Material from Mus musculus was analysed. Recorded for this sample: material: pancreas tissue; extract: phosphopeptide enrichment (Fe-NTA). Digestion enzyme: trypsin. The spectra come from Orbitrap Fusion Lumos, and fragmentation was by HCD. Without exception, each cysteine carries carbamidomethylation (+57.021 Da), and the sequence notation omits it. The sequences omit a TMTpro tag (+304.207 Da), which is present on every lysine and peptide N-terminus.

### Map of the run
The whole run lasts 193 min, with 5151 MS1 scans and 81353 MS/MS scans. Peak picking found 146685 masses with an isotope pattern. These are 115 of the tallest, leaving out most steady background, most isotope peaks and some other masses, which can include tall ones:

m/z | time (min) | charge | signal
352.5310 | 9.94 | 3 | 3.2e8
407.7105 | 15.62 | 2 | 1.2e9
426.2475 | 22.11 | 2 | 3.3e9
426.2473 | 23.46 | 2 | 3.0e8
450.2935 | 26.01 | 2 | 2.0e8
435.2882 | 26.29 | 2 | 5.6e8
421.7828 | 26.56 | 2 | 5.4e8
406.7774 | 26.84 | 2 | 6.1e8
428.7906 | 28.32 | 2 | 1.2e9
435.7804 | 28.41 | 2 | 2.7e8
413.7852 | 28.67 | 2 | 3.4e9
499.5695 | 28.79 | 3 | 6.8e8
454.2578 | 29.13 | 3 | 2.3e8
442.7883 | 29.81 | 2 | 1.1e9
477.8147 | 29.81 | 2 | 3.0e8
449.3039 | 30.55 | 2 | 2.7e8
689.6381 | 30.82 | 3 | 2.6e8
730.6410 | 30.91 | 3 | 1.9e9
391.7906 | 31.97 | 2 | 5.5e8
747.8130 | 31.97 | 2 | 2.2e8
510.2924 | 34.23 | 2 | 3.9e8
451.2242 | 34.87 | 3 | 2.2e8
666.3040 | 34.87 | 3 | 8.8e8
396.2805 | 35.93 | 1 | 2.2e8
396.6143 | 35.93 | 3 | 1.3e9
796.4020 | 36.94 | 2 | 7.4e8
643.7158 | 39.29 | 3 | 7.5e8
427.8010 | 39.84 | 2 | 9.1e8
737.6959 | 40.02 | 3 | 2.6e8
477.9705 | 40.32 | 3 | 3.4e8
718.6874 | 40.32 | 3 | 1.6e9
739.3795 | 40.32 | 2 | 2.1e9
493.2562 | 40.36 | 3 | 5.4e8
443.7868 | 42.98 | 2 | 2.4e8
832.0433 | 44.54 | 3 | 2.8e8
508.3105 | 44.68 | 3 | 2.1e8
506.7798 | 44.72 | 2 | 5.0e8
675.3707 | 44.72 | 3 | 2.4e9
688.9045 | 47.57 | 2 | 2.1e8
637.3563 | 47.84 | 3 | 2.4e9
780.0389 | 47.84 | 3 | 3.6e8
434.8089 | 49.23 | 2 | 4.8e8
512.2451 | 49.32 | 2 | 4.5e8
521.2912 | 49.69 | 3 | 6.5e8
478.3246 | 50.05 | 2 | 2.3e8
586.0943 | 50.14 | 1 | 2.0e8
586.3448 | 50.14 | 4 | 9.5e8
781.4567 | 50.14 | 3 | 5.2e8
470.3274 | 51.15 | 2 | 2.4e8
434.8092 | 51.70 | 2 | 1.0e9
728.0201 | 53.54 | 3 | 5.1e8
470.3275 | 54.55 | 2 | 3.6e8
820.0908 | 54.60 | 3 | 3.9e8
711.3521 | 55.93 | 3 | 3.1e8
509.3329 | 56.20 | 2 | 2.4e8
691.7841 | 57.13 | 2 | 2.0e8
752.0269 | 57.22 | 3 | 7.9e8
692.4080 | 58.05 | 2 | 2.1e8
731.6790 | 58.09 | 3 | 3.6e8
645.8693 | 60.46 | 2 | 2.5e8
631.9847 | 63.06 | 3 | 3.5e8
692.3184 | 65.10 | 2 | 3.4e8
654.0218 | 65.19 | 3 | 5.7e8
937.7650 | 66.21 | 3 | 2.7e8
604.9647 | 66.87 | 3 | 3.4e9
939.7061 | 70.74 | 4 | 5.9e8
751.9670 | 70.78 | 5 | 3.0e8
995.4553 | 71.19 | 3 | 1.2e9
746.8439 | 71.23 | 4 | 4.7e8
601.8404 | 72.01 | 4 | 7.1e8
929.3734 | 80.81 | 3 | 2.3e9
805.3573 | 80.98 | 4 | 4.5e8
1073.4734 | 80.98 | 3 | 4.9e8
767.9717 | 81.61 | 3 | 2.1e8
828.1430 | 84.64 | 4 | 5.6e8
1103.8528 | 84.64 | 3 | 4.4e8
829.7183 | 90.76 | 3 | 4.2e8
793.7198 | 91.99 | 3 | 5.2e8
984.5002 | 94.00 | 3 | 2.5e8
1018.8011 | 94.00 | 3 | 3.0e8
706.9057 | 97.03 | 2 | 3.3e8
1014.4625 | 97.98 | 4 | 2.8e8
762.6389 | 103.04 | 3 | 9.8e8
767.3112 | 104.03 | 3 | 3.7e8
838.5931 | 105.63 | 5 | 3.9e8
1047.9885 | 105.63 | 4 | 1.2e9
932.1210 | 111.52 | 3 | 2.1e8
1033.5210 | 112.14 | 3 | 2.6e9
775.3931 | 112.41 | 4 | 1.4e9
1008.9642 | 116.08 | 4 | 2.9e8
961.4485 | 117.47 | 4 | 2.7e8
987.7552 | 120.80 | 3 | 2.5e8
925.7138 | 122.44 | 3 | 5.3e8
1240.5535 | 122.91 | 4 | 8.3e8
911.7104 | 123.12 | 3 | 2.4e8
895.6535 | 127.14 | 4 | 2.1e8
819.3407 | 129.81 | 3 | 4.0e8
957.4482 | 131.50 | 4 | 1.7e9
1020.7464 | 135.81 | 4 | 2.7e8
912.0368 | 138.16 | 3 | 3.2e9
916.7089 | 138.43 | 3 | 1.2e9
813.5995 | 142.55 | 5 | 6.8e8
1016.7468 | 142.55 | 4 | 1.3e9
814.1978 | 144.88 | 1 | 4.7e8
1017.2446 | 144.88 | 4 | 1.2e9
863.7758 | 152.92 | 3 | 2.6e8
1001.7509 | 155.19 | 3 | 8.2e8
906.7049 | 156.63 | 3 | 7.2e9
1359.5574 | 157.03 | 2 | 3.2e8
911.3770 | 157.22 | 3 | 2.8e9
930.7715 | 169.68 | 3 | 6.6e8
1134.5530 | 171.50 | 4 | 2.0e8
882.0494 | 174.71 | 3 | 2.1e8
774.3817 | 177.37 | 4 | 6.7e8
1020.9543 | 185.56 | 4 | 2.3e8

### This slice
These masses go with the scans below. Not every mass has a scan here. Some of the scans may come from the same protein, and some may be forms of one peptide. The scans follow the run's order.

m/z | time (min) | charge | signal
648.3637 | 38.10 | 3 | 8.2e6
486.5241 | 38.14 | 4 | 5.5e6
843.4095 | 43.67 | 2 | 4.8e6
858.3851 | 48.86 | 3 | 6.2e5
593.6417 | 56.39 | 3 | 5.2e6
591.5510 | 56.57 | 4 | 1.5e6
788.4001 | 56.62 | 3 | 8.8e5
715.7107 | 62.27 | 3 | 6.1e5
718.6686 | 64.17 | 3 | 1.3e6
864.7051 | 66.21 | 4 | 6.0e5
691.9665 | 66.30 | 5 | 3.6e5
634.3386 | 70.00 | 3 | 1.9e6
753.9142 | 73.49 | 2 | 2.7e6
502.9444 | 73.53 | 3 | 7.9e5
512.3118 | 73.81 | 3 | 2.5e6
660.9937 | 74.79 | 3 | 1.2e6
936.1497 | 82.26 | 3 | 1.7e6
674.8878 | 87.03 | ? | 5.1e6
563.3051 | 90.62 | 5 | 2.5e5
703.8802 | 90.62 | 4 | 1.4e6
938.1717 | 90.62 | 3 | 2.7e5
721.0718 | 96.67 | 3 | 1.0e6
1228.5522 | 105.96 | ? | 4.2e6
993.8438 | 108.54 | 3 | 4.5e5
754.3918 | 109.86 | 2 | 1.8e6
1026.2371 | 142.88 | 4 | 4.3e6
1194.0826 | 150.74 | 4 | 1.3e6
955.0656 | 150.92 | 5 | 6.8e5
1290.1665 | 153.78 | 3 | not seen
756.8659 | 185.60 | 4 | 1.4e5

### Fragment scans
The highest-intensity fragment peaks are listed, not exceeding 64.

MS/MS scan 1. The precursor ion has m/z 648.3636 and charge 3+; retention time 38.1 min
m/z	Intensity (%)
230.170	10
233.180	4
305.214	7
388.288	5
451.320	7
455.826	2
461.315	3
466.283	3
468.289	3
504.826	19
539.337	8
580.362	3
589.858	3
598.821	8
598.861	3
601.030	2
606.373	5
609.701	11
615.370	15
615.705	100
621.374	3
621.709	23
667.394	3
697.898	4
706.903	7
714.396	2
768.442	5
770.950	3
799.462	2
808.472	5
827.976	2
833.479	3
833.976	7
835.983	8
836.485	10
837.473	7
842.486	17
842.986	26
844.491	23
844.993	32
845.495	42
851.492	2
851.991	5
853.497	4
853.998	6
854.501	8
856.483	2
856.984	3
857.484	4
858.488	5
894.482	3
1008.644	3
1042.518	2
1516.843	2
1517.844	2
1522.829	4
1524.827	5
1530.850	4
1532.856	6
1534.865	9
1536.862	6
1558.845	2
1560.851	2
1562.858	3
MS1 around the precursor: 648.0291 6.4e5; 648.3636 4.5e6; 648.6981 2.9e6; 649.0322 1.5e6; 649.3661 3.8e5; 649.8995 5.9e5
Leading candidate: RKDS[Phospho]TSEK [0.99]
Protein: Syntaxin-18 (Stx18, Q8VDS8)
Peak annotations:
- 451.320: y1
- 580.362: y2
- 667.394: y3
- 768.442: y4
- 461.315: b1
- 1008.644: b3
- 504.826: b3(2+)
- 539.337: b4-H3PO4(2+)
- 589.858: b5-H3PO4(2+)
- 697.898: b7-H3PO4(2+)
- 615.705: parent-H3PO4(3+)
- 305.214: whole tag

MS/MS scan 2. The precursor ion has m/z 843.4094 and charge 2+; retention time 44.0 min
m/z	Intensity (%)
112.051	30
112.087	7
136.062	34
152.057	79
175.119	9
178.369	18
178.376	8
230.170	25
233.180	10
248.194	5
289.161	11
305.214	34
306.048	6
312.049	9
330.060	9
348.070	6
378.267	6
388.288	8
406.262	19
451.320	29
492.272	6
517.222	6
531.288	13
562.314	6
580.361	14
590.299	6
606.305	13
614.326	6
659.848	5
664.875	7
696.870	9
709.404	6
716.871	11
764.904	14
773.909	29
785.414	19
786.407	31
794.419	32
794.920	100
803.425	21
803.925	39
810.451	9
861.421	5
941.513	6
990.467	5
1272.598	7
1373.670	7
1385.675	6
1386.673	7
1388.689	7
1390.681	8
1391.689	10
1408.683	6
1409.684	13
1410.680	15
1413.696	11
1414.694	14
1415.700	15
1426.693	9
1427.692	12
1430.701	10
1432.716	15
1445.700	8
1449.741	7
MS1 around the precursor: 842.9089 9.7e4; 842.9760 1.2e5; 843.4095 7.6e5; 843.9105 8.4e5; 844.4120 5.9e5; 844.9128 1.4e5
Leading candidate: TSS[Phospho]SETEEK [0.40]; else TS[Phospho]SSETEEK [0.35]; else TSSS[Phospho]ETEEK [0.10]
The peaks do not settle the modification site.
Protein: CD2-associated protein (Cd2ap, Q9JLQ0)
Peak annotations under the best match:
- 451.320: y1
- 580.361: y2
- 709.404: y3
- 810.451: y4
- 406.262: b1
- 562.314: b3-H3PO4
- 378.267: a1
- 794.419: parent-H3PO4(2+)
- 305.214: whole tag

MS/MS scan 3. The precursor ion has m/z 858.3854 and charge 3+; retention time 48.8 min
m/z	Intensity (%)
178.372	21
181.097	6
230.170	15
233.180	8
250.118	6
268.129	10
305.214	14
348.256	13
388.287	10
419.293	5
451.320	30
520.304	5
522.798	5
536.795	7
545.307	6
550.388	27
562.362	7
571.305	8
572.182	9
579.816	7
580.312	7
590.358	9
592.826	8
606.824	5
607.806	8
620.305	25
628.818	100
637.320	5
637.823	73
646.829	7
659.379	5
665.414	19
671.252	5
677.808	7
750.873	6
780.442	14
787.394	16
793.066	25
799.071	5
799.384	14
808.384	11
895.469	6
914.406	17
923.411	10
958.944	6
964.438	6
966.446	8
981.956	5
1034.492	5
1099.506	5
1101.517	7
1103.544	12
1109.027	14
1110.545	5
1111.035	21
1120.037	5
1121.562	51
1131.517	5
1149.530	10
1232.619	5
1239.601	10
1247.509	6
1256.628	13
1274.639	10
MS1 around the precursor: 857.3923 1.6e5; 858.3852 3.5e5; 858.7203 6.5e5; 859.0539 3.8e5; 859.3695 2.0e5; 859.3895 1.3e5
Leading candidate: RES[Phospho]RQES[Phospho]DPEDDDVK [0.99]
Protein: Pinin (Pnn, O35691)
Peak annotations:
- 451.320: y1
- 550.388: y2
- 665.414: y3
- 780.442: y4
- 895.469: y5
- 1121.562: y7
- 590.358: b2
- 1103.544: y7-H2O
- 659.379: b3-H3PO4
- 536.795: b6-H3PO4(2+)
- 677.808: b8-H3PO4(2+)
- 562.362: a2
- 572.182: int. PEDDD
- 671.252: int. PEDDDV
- 305.214: whole tag

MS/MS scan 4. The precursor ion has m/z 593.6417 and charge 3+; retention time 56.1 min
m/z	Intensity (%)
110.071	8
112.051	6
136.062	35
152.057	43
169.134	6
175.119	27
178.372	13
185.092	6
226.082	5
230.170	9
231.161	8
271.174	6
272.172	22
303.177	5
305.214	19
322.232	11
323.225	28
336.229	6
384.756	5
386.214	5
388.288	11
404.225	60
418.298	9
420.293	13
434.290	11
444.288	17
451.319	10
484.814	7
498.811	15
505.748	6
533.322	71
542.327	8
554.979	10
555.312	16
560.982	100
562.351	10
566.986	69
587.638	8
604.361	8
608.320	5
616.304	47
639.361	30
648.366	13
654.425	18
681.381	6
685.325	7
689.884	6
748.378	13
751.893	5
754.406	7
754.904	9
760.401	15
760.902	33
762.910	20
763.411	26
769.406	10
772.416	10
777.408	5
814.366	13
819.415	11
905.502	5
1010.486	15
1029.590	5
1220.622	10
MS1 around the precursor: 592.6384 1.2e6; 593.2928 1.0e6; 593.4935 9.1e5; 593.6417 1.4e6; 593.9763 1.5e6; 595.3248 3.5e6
Leading candidate: RPLPVES[Phospho]PDTQR [0.99]
Protein: Krueppel-like factor 3 (Klf3, Q60980)
Peak annotations:
- 175.119: y1
- 303.177: y2
- 404.225: y3
- 616.304: y5
- 231.161: b1(2+)
- 336.229: b3(2+)
- 384.756: b4(2+)
- 434.290: b5(2+)
- 498.811: b6(2+)
- 386.214: y3-H2O
- 685.325: y6-H3PO4
- 814.366: y7-H3PO4
- 1010.486: y9-H3PO4
- 505.748: y9-H3PO4(2+)
- 1220.622: y11-H3PO4
- 271.174: b2-NH3(2+)
- 654.425: b3-NH3
- 533.322: b7-H3PO4(2+)
- 639.361: b9-H3PO4(2+)
- 689.884: b10-H3PO4(2+)
- 560.982: parent-H3PO4(3+)
- 587.638: parent-H2O(3+)
- 305.214: whole tag

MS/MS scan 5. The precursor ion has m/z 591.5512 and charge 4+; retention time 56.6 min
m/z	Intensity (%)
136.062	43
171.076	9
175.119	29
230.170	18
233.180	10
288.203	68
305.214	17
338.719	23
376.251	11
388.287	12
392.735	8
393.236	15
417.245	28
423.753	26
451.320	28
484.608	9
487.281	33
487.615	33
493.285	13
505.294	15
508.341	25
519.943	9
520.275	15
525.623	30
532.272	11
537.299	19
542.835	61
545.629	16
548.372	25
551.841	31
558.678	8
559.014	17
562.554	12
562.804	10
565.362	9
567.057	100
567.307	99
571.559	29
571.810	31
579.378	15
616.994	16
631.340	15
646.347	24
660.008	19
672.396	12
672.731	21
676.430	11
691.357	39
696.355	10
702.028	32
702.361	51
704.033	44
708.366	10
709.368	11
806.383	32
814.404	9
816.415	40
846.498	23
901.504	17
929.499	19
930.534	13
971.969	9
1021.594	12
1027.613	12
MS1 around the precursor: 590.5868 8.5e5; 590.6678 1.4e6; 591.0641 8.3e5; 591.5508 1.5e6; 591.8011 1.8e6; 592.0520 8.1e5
Leading candidate: AEADDGKRNS[Phospho]VDELR [0.99]
Protein: CD2-associated protein (Cd2ap, Q9JLQ0)
Peak annotations:
- 175.119: y1
- 288.203: y2
- 417.245: y3
- 532.272: y4
- 631.340: y5
- 519.943: y10(3+)
- 376.251: b1
- 505.294: b2
- 691.357: b4
- 806.383: b5
- 484.608: b8(3+)
- 814.404: y7-H3PO4
- 487.281: b2-H2O
- 567.057: parent-H3PO4(4+)
- 305.214: whole tag
- 520.275: y10(3+) iso1
- 567.307: parent-H3PO4(4+) iso1

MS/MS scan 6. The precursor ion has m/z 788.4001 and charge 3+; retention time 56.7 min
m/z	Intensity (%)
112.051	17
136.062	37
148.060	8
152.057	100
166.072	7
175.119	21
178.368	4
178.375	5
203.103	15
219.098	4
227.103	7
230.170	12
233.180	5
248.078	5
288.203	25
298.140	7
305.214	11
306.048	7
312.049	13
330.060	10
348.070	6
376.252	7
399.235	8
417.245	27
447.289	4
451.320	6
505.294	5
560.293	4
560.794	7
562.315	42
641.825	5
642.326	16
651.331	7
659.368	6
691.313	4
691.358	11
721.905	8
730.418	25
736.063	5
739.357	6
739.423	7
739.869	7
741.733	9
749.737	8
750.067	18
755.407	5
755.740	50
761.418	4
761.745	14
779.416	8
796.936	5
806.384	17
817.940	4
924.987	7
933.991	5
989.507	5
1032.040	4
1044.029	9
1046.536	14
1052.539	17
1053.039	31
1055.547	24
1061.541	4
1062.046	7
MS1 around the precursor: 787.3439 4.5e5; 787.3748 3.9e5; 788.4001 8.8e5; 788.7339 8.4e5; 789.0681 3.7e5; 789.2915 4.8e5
The same neutral mass as scan 5, in a different charge state and at about the same time. Recurring here: that scan's b1, b2, b4, b5, y1, y2 and y3.
Leading candidate: AEADDGKRNS[Phospho]VDELR [0.99]
Protein: CD2-associated protein (Cd2ap, Q9JLQ0)
Peak annotations:
- 175.119: y1
- 288.203: y2
- 417.245: y3
- 376.252: b1
- 505.294: b2
- 691.358: b4
- 806.384: b5
- 399.235: y3-H2O
- 730.418: y10-H3PO4(2+)
- 817.940: b10-H3PO4(2+)
- 924.987: b12-H3PO4(2+)
- 989.507: b13-H3PO4(2+)
- 755.740: parent-H3PO4(3+)
- 305.214: whole tag

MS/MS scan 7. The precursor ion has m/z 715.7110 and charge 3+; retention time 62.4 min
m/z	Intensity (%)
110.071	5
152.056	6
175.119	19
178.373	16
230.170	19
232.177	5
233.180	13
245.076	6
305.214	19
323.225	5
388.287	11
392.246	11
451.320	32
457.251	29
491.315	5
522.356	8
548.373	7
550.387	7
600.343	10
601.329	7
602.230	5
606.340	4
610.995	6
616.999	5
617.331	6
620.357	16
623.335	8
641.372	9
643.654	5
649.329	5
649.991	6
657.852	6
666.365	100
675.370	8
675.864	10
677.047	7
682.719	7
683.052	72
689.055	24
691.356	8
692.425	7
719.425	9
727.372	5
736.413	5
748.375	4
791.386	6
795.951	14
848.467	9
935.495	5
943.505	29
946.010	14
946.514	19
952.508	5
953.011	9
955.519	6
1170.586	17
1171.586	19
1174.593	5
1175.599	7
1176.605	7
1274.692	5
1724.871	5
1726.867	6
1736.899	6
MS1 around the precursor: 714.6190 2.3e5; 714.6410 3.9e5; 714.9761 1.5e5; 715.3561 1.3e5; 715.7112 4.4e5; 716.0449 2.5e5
Leading candidate: SVEVEGPSKS[Phospho]PQGR [0.90]; else SVEVEGPS[Phospho]KSPQGR [0.05]
The peaks do not settle the modification site.
Protein: ORC ubiquitin ligase 1 (Obi1, Q8K2Y0)
Peak annotations under the best match:
- 175.119: y1
- 457.251: y4
- 649.329: y9(2+)
- 392.246: b1
- 491.315: b2
- 620.357: b3
- 719.425: b4
- 848.467: b5
- 600.343: y9-H3PO4(2+)
- 795.951: b10-H3PO4(2+)
- 683.052: parent-H3PO4(3+)
- 305.214: whole tag

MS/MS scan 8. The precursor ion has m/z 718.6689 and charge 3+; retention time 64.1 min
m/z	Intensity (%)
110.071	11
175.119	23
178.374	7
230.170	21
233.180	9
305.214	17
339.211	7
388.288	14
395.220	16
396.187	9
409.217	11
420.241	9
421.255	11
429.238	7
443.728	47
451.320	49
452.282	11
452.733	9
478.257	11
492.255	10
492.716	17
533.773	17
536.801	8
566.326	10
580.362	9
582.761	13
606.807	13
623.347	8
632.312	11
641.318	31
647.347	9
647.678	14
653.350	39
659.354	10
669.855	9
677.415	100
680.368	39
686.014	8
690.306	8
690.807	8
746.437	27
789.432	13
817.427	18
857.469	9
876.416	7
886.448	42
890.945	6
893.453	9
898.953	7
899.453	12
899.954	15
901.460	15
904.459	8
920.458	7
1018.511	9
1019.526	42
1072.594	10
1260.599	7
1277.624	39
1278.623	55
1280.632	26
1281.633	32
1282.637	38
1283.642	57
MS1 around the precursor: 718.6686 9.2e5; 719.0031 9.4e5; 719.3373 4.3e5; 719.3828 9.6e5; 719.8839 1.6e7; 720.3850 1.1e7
Leading candidate: FNGGHS[Phospho]PTQS[Phospho]PEK [0.95]
Protein: CD2-associated protein (Cd2ap, Q9JLQ0)
Peak annotations:
- 451.320: y1
- 580.362: y2
- 677.415: y3
- 339.211: y3(2+)
- 452.282: b1
- 566.326: b2
- 623.347: b3
- 680.368: b4
- 817.427: b5
- 409.217: b5(2+)
- 492.716: b6(2+)
- 746.437: y4-H3PO4
- 1072.594: y7-H3PO4
- 536.801: y7-H3PO4(2+)
- 886.448: b6-H3PO4
- 443.728: b6-H3PO4(2+)
- 492.255: b7-H3PO4(2+)
- 582.761: b8-H2O(2+)
- 606.807: b9-H3PO4(2+)
- 690.306: b10-H3PO4(2+)
- 789.432: a5
- 686.014: parent-H3PO4(3+)
- 110.071: immonium H
- 305.214: whole tag
- 690.807: b10-H3PO4(2+) iso1

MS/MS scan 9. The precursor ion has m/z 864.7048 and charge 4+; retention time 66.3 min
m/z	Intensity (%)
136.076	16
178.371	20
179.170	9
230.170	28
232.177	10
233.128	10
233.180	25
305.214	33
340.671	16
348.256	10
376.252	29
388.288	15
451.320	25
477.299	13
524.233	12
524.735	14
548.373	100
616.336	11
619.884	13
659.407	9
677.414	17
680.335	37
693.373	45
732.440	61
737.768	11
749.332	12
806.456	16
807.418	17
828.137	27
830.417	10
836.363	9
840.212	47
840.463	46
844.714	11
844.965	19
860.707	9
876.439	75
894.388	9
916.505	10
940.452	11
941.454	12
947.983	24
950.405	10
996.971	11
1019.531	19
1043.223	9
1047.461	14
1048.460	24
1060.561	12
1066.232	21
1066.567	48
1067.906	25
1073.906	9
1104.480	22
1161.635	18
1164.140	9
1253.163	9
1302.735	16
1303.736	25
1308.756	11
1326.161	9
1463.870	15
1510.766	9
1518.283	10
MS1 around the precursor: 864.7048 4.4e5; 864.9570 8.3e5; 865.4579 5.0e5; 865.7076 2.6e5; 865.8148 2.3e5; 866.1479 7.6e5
Leading candidate: ATTDNS[Phospho]PSSKAEDGPAKEEPK [0.90]
Protein: Neuromodulin (Gap43, P06837)
Peak annotations:
- 451.320: y1
- 548.373: y2
- 677.414: y3
- 806.456: y4
- 619.884: y5(2+)
- 1463.870: y8
- 732.440: y8(2+)
- 737.768: y12(3+)
- 828.137: y15(3+)
- 376.252: b1
- 477.299: b2
- 693.373: b4
- 807.418: b5
- 996.971: b13(2+)
- 659.407: y3-H2O
- 876.439: b6-H3PO4
- 830.417: b10-H2O(2+)
- 947.983: b13-H3PO4(2+)
- 348.256: a1
- 840.212: parent-H3PO4(4+)
- 305.214: whole tag
- 840.463: parent-H3PO4(4+) iso1

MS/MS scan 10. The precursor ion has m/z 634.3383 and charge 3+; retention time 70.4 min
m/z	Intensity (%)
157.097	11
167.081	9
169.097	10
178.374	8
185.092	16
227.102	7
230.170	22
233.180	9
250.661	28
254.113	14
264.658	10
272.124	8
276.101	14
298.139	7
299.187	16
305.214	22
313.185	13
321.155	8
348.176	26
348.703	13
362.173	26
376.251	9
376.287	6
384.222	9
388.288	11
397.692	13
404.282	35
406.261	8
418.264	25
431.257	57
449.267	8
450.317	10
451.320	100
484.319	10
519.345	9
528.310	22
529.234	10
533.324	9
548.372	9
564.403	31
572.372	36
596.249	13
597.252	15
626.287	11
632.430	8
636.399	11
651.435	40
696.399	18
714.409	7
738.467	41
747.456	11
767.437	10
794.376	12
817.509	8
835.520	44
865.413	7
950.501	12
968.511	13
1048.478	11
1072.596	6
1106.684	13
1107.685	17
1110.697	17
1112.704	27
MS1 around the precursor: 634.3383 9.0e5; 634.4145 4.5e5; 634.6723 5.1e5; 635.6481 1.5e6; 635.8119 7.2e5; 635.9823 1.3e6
Leading candidate: GS[Phospho]PPAAGGSPSSLK [0.99]
Protein: Krueppel-like factor 3 (Klf3, Q60980)
Peak annotations:
- 451.320: y1
- 564.403: y2
- 651.435: y3
- 738.467: y4
- 835.520: y5
- 418.264: y5(2+)
- 529.234: b2
- 626.287: b3
- 794.376: b5
- 865.413: b6
- 817.509: y5-H2O
- 431.257: b2-H3PO4
- 528.310: b3-H3PO4
- 696.399: b5-H3PO4
- 767.437: b6-H3PO4
- 968.511: b9-H3PO4
- 1048.478: b9-H2O
- 157.097: int. SP-CO
- 167.081: int. SP-H2O
- 169.097: int. PA
- 185.092: int. SP
- 254.113: int. SPS-H2O
- 272.124: int. SPS
- 305.214: whole tag

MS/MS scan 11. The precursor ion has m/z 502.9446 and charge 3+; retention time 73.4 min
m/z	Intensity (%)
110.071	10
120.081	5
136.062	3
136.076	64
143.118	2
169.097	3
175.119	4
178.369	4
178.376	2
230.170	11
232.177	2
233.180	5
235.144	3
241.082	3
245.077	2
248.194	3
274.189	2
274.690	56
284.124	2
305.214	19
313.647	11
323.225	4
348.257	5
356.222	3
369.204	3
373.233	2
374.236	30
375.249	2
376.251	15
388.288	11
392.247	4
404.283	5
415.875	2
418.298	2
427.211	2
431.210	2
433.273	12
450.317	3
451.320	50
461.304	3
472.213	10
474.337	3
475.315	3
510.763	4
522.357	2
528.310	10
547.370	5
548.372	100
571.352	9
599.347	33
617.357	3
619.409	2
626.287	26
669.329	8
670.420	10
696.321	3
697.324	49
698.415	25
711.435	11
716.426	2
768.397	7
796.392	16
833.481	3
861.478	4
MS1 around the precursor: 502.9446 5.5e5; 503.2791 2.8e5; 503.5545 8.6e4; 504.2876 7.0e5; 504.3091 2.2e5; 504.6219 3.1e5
Leading candidate: S[Phospho]PGAVYPK [0.99]
Protein: CD2-associated protein (Cd2ap, Q9JLQ0)
Peak annotations:
- 451.320: y1
- 548.372: y2
- 274.690: y2(2+)
- 711.435: y3
- 356.222: y3(2+)
- 472.213: b1
- 626.287: b3
- 697.324: b4
- 796.392: b5
- 528.310: b3-H3PO4
- 599.347: b4-H3PO4
- 698.415: b5-H3PO4
- 861.478: b6-H3PO4
- 669.329: a4
- 768.397: a5
- 136.076: immonium Y
- 305.214: whole tag

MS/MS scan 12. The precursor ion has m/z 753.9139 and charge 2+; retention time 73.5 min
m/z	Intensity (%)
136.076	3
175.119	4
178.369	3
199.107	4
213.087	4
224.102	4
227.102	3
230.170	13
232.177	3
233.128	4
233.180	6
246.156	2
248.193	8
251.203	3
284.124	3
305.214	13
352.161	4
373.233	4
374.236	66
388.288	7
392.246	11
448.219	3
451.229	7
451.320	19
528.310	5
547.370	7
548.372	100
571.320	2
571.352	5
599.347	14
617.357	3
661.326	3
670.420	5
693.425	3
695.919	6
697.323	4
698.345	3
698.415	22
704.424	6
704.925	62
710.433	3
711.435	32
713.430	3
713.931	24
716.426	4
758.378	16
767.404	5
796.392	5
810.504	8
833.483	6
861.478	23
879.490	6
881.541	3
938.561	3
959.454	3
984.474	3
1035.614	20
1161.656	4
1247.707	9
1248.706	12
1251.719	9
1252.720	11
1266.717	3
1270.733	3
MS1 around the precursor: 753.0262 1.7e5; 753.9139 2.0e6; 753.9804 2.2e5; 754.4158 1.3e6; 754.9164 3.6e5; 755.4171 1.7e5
Same neutral mass as scan 11, at another charge and at about the same time. Shared peaks include that scan's b4, b5, y1, y2 and y3.
Leading candidate: S[Phospho]PGAVYPK [0.99]
Protein: CD2-associated protein (Cd2ap, Q9JLQ0)
Peak annotations:
- 451.320: y1
- 548.372: y2
- 711.435: y3
- 810.504: y4
- 881.541: y5
- 938.561: y6
- 1035.614: y7
- 697.323: b4
- 796.392: b5
- 959.454: b6
- 693.425: y3-H2O
- 528.310: b3-H3PO4
- 599.347: b4-H3PO4
- 698.415: b5-H3PO4
- 861.478: b6-H3PO4
- 704.925: parent-H3PO4(2+)
- 136.076: immonium Y
- 305.214: whole tag

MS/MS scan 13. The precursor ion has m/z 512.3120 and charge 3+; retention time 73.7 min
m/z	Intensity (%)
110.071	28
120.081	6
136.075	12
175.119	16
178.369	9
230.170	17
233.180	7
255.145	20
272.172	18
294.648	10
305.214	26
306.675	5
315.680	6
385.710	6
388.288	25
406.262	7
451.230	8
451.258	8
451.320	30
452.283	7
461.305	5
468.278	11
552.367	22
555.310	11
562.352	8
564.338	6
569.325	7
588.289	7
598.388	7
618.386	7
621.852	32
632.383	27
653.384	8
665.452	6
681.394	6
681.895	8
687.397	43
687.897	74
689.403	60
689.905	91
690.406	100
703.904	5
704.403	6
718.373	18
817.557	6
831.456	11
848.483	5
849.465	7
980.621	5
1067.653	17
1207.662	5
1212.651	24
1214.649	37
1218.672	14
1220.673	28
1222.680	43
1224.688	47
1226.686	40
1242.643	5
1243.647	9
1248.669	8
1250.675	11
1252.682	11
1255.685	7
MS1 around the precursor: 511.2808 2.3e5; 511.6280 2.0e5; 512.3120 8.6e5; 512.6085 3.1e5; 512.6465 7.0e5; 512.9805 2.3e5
Leading candidate: YSYLKPR [0.90]
Protein: ATP synthase F(0) complex subunit e, mitochondrial (Atp5me, Q06185)
Peak annotations:
- 175.119: y1
- 272.172: y2
- 817.557: y4
- 980.621: y5
- 1067.653: y6
- 468.278: b1
- 555.310: b2
- 718.373: b3
- 831.456: b4
- 632.383: b5(2+)
- 255.145: y2-NH3
- 136.075: immonium Y
- 305.214: whole tag

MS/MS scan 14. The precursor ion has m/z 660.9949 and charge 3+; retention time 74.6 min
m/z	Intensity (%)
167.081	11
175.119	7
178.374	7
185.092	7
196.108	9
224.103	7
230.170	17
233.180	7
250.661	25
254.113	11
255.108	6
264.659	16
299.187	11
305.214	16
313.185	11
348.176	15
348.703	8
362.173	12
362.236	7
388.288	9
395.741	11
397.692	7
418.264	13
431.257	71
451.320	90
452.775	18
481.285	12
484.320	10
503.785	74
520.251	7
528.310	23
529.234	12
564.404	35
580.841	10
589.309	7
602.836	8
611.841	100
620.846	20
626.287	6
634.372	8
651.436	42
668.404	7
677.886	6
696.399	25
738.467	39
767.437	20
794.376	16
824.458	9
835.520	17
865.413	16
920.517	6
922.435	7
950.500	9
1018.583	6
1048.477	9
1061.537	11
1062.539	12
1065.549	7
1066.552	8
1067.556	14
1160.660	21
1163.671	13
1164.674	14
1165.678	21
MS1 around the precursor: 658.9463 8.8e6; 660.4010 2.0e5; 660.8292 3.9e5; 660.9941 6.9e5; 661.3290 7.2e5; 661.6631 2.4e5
Relative to scan 10, this peptide measures about 79.97 Da heavier. Shared peaks include that scan's b5, b6, y1, y2, y3, y4, y5 and y5(2+).
Leading candidate: GS[Phospho]PPAAGGS[Phospho]PSSLK [0.99]
Protein: Krueppel-like factor 3 (Klf3, Q60980)
Peak annotations:
- 451.320: y1
- 564.404: y2
- 651.436: y3
- 738.467: y4
- 835.520: y5
- 418.264: y5(2+)
- 362.236: b1
- 529.234: b2
- 626.287: b3
- 794.376: b5
- 865.413: b6
- 922.435: b7
- 452.775: y6-H3PO4(2+)
- 481.285: y7-H3PO4(2+)
- 1018.583: y8-H3PO4
- 1160.660: y10-H3PO4
- 677.886: y12-H3PO4(2+)
- 431.257: b2-H3PO4
- 528.310: b3-H3PO4
- 696.399: b5-H3PO4
- 767.437: b6-H3PO4
- 824.458: b7-H3PO4
- 1048.477: b9-H3PO4
- 167.081: int. PS-H2O
- 185.092: int. PS
- 305.214: whole tag

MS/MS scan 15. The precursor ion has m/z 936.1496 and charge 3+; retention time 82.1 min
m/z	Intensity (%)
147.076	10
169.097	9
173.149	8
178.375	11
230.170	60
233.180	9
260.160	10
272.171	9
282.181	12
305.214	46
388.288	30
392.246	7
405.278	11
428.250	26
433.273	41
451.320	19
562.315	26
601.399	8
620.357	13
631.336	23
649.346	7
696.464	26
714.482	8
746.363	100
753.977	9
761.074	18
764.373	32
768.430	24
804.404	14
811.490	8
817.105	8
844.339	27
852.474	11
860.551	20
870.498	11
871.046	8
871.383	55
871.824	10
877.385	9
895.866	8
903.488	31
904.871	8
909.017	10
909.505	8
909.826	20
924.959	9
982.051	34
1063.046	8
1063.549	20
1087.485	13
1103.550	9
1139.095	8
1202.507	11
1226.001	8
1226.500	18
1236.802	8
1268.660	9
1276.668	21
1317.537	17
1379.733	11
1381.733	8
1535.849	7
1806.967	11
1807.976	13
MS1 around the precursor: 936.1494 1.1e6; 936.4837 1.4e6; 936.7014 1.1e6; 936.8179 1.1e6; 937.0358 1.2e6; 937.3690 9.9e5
Leading candidate: QES[Phospho]DPEDDDVKKPALQ [0.99]
Protein: Pinin (Pnn, O35691)
Peak annotations:
- 147.076: y1
- 260.160: y2
- 428.250: y4
- 860.551: y5
- 696.464: y7(2+)
- 753.977: y8(2+)
- 811.490: y9(2+)
- 982.051: y12(2+)
- 433.273: b1
- 562.315: b2
- 844.339: b4
- 631.336: b3-H3PO4
- 746.363: b4-H3PO4
- 1087.485: b7-H3PO4
- 1202.507: b8-H3PO4
- 1317.537: b9-H3PO4
- 924.959: b11-H3PO4(2+)
- 405.278: a1
- 903.488: parent-H3PO4(3+)
- 169.097: int. PA
- 282.181: int. PAL
- 601.399: int. KPA
- 714.482: int. KPAL
- 305.214: whole tag

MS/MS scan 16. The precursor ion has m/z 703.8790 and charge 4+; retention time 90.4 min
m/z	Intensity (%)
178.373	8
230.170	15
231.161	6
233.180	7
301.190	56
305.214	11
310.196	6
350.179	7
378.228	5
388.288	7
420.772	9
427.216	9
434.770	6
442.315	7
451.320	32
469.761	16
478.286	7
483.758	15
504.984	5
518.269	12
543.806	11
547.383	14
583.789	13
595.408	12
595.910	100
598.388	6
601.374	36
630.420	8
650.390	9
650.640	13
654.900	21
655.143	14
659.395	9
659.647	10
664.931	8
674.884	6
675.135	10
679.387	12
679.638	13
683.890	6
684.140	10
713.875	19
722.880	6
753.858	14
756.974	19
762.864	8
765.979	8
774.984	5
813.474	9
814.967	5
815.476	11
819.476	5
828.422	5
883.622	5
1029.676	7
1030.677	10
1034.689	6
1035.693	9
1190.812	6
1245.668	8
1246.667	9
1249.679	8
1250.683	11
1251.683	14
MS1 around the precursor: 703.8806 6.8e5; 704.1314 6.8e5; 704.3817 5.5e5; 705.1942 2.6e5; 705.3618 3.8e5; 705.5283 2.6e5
Leading candidate: RAS[Phospho]PGLSMPSSS[Phospho]PPIKK [0.90]
Protein: Krueppel-like factor 3 (Klf3, Q60980)
Peak annotations:
- 451.320: y1
- 883.622: y2
- 442.315: y2(2+)
- 547.383: y4(2+)
- 1190.812: y5
- 595.910: y5(2+)
- 814.967: y9(2+)
- 231.161: b1(2+)
- 350.179: b3(2+)
- 427.216: b5(2+)
- 483.758: b6(2+)
- 630.420: y6-H3PO4(2+)
- 765.979: y9-H3PO4(2+)
- 601.374: b3-H3PO4
- 301.190: b3-H3PO4(2+)
- 378.228: b5-H3PO4(2+)
- 434.770: b6-H3PO4(2+)
- 478.286: b7-H3PO4(2+)
- 518.269: b7-H2O(2+)
- 543.806: b8-H3PO4(2+)
- 583.789: b8-H2O(2+)
- 762.864: b12-H3PO4(2+)
- 679.387: parent-H3PO4(4+)
- 305.214: whole tag
- 679.638: parent-H3PO4(4+) iso1

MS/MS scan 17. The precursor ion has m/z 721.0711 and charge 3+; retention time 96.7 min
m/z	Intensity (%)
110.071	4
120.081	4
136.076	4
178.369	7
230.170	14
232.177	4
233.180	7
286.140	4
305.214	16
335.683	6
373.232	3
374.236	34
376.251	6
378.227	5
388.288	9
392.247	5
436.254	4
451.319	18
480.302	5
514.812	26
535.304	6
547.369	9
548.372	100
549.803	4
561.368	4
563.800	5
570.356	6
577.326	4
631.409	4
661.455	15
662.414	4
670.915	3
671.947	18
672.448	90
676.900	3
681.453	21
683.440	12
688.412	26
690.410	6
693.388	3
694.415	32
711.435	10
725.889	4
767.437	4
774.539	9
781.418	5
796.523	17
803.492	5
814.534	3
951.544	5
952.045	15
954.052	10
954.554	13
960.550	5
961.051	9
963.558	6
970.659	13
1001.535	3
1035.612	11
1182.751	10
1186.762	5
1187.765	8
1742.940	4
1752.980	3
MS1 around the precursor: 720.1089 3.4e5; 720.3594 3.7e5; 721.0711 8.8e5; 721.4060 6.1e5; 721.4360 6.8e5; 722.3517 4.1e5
Compared with scan 12, the neutral mass is about 654.38 Da heavier. Shared peaks include scan 12's y1, y2, y3 and y7.
Leading candidate: ASNLLRS[Phospho]PGAVYPK [0.99]
Protein: CD2-associated protein (Cd2ap, Q9JLQ0)
Peak annotations:
- 451.319: y1
- 548.372: y2
- 711.435: y3
- 1035.612: y7
- 376.251: b1
- 577.326: b3
- 690.410: b4
- 803.492: b5
- 480.302: b6(2+)
- 563.800: b7(2+)
- 725.889: b11(2+)
- 694.415: y3-NH3
- 514.812: b7-H3PO4(2+)
- 676.900: b11-H3PO4(2+)
- 662.414: a4
- 688.412: parent-H3PO4(3+)
- 136.076: immonium Y
- 305.214: whole tag

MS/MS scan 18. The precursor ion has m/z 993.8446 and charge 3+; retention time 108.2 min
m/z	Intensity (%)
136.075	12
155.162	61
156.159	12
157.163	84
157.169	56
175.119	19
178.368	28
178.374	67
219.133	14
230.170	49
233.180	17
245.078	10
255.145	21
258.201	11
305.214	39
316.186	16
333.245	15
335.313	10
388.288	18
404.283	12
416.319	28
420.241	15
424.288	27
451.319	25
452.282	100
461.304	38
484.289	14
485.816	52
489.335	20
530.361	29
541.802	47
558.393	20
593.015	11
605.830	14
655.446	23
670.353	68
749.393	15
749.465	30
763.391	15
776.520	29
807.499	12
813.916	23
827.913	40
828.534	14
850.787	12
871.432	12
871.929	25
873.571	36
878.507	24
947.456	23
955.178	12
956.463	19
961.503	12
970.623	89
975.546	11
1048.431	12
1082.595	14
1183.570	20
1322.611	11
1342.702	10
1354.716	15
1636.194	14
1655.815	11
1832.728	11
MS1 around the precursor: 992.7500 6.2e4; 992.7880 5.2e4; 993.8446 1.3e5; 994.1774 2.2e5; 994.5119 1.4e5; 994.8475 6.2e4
Leading candidate: unknown

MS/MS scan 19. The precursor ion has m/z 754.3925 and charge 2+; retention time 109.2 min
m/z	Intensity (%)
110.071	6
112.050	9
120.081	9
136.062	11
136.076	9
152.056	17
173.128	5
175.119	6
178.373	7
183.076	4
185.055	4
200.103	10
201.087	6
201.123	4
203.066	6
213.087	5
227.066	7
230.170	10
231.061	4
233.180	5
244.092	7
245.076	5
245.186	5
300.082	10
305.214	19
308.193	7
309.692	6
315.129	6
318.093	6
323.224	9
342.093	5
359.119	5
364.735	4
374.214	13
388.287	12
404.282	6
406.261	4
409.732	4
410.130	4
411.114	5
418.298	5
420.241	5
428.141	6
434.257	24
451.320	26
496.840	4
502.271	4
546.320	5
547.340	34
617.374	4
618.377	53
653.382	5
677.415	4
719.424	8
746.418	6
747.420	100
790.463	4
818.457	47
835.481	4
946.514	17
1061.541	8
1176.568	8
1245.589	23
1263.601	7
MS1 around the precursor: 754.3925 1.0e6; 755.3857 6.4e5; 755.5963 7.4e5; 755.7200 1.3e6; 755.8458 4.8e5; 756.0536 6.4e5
Leading candidate: ELAEAQDDSIL [0.99]
Protein: ATP synthase F(0) complex subunit e, mitochondrial (Atp5me, Q06185)
Peak annotations:
- 245.186: y2
- 434.257: b1
- 547.340: b2
- 618.377: b3
- 747.420: b4
- 818.457: b5
- 946.514: b6
- 1061.541: b7
- 1176.568: b8
- 1263.601: b9
- 1245.589: b9-H2O
- 406.261: a1
- 719.424: a4
- 790.463: a5
- 173.128: int. SI-CO
- 183.076: int. AE-H2O
- 185.055: int. DS-H2O
- 200.103: int. AQ
- 201.087: int. AE
- 201.123: int. SI
- 203.066: int. DS
- 231.061: int. DD
- 244.092: int. QD
- 300.082: int. DDS-H2O
- 315.129: int. AQD
- 318.093: int. DDS
- 359.119: int. QDD
- 305.214: whole tag

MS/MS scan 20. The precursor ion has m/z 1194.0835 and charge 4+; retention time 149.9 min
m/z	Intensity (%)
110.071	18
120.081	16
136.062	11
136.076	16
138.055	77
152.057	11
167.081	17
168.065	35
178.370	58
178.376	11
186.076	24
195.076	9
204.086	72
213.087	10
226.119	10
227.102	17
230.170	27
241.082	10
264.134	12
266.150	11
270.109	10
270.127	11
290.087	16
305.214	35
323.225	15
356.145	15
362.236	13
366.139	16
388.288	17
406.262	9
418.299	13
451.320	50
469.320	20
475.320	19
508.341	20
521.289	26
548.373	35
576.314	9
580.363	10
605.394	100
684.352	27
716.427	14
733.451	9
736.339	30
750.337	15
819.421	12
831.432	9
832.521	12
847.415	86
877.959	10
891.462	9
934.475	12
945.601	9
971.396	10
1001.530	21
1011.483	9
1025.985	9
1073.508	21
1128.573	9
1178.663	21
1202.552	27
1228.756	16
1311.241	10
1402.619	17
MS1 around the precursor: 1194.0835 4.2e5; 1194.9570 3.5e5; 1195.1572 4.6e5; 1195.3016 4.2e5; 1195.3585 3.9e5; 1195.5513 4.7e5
Leading candidate: TDYYPEEMS[Phospho]PPLMNPVS[Phospho]PPQALLQENHPSVIVQPGK via the M+2 peak [0.90]
Protein: Krueppel-like factor 3 (Klf3, Q60980)
Peak annotations:
- 451.320: y1
- 508.341: y2
- 605.394: y3
- 733.451: y4
- 832.521: y5
- 945.601: y6
- 1228.756: y9
- 1178.663: y19(2+)
- 406.262: b1
- 521.289: b2
- 684.352: b3
- 847.415: b4
- 1073.508: b6
- 1202.552: b7
- 716.427: y4-NH3
- 1311.241: y22-H3PO4(2+)
- 1402.619: b9-H3PO4
- 819.421: a4
- 356.145: int. PEE
- 110.071: immonium H
- 136.076: immonium Y
- 305.214: whole tag

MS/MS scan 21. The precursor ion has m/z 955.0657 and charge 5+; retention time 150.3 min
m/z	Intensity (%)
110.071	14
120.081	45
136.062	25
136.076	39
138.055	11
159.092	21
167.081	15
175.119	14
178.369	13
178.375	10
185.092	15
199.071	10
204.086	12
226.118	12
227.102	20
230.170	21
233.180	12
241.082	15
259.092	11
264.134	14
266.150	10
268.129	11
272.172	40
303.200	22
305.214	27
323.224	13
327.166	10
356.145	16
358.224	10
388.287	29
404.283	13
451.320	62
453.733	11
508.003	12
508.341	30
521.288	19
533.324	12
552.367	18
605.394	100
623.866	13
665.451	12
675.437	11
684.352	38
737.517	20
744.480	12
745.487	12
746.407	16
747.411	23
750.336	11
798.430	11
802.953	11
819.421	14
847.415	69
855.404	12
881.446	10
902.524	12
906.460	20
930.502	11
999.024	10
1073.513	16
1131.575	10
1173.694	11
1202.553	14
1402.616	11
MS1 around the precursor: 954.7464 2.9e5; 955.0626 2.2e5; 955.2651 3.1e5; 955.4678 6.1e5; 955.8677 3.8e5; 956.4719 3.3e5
Leading candidate: TDYYPEEMS[Phospho]PPLMNPVS[Phospho]PPQALLQENHPSVIVQPGK [0.70]; else TDYYPEEMS[Phospho]PPLMNPVSPPQALLQENHPS[Phospho]VIVQPGK [0.20]
The peaks do not settle the modification site.
Protein: Krueppel-like factor 3 (Klf3, Q60980)
Peak annotations under the best match:
- 451.320: y1
- 508.341: y2
- 605.394: y3
- 303.200: y3(2+)
- 521.288: b2
- 684.352: b3
- 847.415: b4
- 1073.513: b6
- 1202.553: b7
- 1402.616: b9-H3PO4
- 819.421: a4
- 356.145: int. PEE
- 110.071: immonium H
- 136.076: immonium Y
- 305.214: whole tag

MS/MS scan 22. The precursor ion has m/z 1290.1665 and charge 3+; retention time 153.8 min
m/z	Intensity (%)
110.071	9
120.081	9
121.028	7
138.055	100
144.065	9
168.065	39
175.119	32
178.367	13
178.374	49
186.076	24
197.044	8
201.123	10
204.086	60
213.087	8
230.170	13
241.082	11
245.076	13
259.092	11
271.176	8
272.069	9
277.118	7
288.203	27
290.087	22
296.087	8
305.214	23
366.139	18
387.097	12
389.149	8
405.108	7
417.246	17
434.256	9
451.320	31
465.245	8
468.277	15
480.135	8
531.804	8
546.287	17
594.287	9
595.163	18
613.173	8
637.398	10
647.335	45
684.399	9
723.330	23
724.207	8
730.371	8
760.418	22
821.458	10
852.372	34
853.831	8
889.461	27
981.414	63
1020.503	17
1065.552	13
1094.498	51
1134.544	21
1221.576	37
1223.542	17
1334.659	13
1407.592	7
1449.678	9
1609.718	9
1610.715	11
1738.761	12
Leading candidate: CEEEELES[Phospho]DS[Phospho]DDEVECDLSNMEITEELR [0.99]
Protein: Gem-associated protein 8 (Gemin8, Q8BHE1)
Peak annotations:
- 175.119: y1
- 288.203: y2
- 417.246: y3
- 546.287: y4
- 647.335: y5
- 760.418: y6
- 889.461: y7
- 1020.503: y8
- 1134.544: y9
- 1221.576: y10
- 1334.659: y11
- 1449.678: y12
- 1609.718: y13
- 1738.761: y14
- 465.245: b1
- 594.287: b2
- 723.330: b3
- 852.372: b4
- 981.414: b5
- 1094.498: b6
- 1223.542: b7
- 271.176: y2-NH3
- 1407.592: b9-H3PO4
- 201.123: int. LS
- 241.082: int. EE-H2O
- 245.076: int. DE
- 259.092: int. EE
- 387.097: int. ECD-H2O
- 389.149: int. VEC
- 405.108: int. ECD
- 305.214: whole tag
- 1610.715: y13 iso1

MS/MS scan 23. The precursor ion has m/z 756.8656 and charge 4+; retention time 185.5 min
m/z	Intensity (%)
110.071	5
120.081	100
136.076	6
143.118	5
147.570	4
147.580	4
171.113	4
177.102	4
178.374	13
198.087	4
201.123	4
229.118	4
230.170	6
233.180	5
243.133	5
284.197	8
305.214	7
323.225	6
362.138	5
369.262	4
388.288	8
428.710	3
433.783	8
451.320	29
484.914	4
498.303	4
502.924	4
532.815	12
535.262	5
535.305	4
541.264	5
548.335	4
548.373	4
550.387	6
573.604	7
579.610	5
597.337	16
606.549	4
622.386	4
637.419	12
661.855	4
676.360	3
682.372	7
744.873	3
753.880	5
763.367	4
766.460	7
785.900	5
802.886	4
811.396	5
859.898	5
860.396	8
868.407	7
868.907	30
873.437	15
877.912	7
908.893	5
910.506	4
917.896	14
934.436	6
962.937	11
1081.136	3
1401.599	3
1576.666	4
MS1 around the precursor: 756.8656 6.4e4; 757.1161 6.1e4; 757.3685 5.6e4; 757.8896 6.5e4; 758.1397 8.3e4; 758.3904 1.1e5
Leading candidate: QQDS[Phospho]QPEEVMDVLEM[Oxidation]VESVK [0.45]; else QQDS[Phospho]QPEEVM[Oxidation]DVLEMVESVK [0.45]
The peaks do not settle the modification site.
Protein: Pinin (Pnn, O35691)
Peak annotations under the best match:
- 451.320: y1
- 550.387: y2
- 637.419: y3
- 766.460: y4
- 676.360: b3
- 873.437: b5-H3PO4
- 305.214: whole tag

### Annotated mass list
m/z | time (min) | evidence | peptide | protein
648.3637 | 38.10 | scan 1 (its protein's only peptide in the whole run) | RKDS[Phospho]TSEK | Stx18 (rests on one peptide)
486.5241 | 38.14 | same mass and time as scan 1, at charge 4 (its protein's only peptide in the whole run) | RKDS[Phospho]TSEK | Stx18 (rests on one peptide)
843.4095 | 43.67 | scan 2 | TSS[Phospho]SETEEK (site uncertain) | Cd2ap
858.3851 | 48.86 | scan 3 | RES[Phospho]RQES[Phospho]DPEDDDVK | Pnn
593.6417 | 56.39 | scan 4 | RPLPVES[Phospho]PDTQR | Klf3
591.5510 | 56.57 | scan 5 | AEADDGKRNS[Phospho]VDELR | Cd2ap
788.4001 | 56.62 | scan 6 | AEADDGKRNS[Phospho]VDELR | Cd2ap
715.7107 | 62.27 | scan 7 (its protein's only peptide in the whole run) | SVEVEGPSKS[Phospho]PQGR (site uncertain) | Obi1 (rests on one peptide)
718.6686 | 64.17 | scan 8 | FNGGHS[Phospho]PTQS[Phospho]PEK | Cd2ap
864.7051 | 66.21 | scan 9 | ATTDNS[Phospho]PSSKAEDGPAKEEPK | Gap43
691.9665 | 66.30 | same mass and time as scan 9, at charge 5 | ATTDNS[Phospho]PSSKAEDGPAKEEPK | Gap43
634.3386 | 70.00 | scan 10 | GS[Phospho]PPAAGGSPSSLK | Klf3
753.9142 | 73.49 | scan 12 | S[Phospho]PGAVYPK | Cd2ap
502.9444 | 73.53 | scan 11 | S[Phospho]PGAVYPK | Cd2ap
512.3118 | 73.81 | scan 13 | YSYLKPR | Atp5me
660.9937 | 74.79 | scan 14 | GS[Phospho]PPAAGGS[Phospho]PSSLK | Klf3
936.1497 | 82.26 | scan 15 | QES[Phospho]DPEDDDVKKPALQ | Pnn
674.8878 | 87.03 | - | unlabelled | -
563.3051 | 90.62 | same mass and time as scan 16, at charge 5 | RAS[Phospho]PGLSMPSSS[Phospho]PPIKK | Klf3
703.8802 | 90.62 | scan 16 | RAS[Phospho]PGLSMPSSS[Phospho]PPIKK | Klf3
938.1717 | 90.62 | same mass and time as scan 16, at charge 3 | RAS[Phospho]PGLSMPSSS[Phospho]PPIKK | Klf3
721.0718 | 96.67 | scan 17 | ASNLLRS[Phospho]PGAVYPK | Cd2ap
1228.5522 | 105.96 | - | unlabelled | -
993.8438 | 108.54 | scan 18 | unlabelled | -
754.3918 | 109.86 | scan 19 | ELAEAQDDSIL | Atp5me
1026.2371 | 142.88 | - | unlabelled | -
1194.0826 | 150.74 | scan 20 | TDYYPEEMS[Phospho]PPLMNPVS[Phospho]PPQALLQENHPSVIVQPGK via the M+2 peak | Klf3
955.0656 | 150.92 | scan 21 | TDYYPEEMS[Phospho]PPLMNPVS[Phospho]PPQALLQENHPSVIVQPGK (site uncertain) | Klf3
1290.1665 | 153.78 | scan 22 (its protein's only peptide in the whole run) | CEEEELES[Phospho]DS[Phospho]DDEVECDLSNMEITEELR | Gemin8 (rests on one peptide)
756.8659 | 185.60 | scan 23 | QQDS[Phospho]QPEEVMDVLEM[Oxidation]VESVK (site uncertain) | Pnn

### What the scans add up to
- Scans 2, 5, 6, 8, 11, 12 and 17: 5 peptides of CD2-associated protein (Cd2ap, Q9JLQ0). These scans cover residues 231-239, 398-411, 505-517 and 571-585 of its 637 residues.
- Scans 3, 15 and 23: 3 peptides of Pinin (Pnn, O35691). These scans cover residues 94-113 and 377-396 of its 725 residues.
- Scans 4, 10, 14, 16, 20 and 21: 4 peptides of Krueppel-like factor 3 (Klf3, Q60980). These scans cover residues 70-83, 89-105 and 207-254 of its 344 residues.
- Scans 13 and 19: 2 peptides of ATP synthase F(0) complex subunit e, mitochondrial (Atp5me, Q06185). These scans cover residues 30-36 and 60-70 of its 71 residues.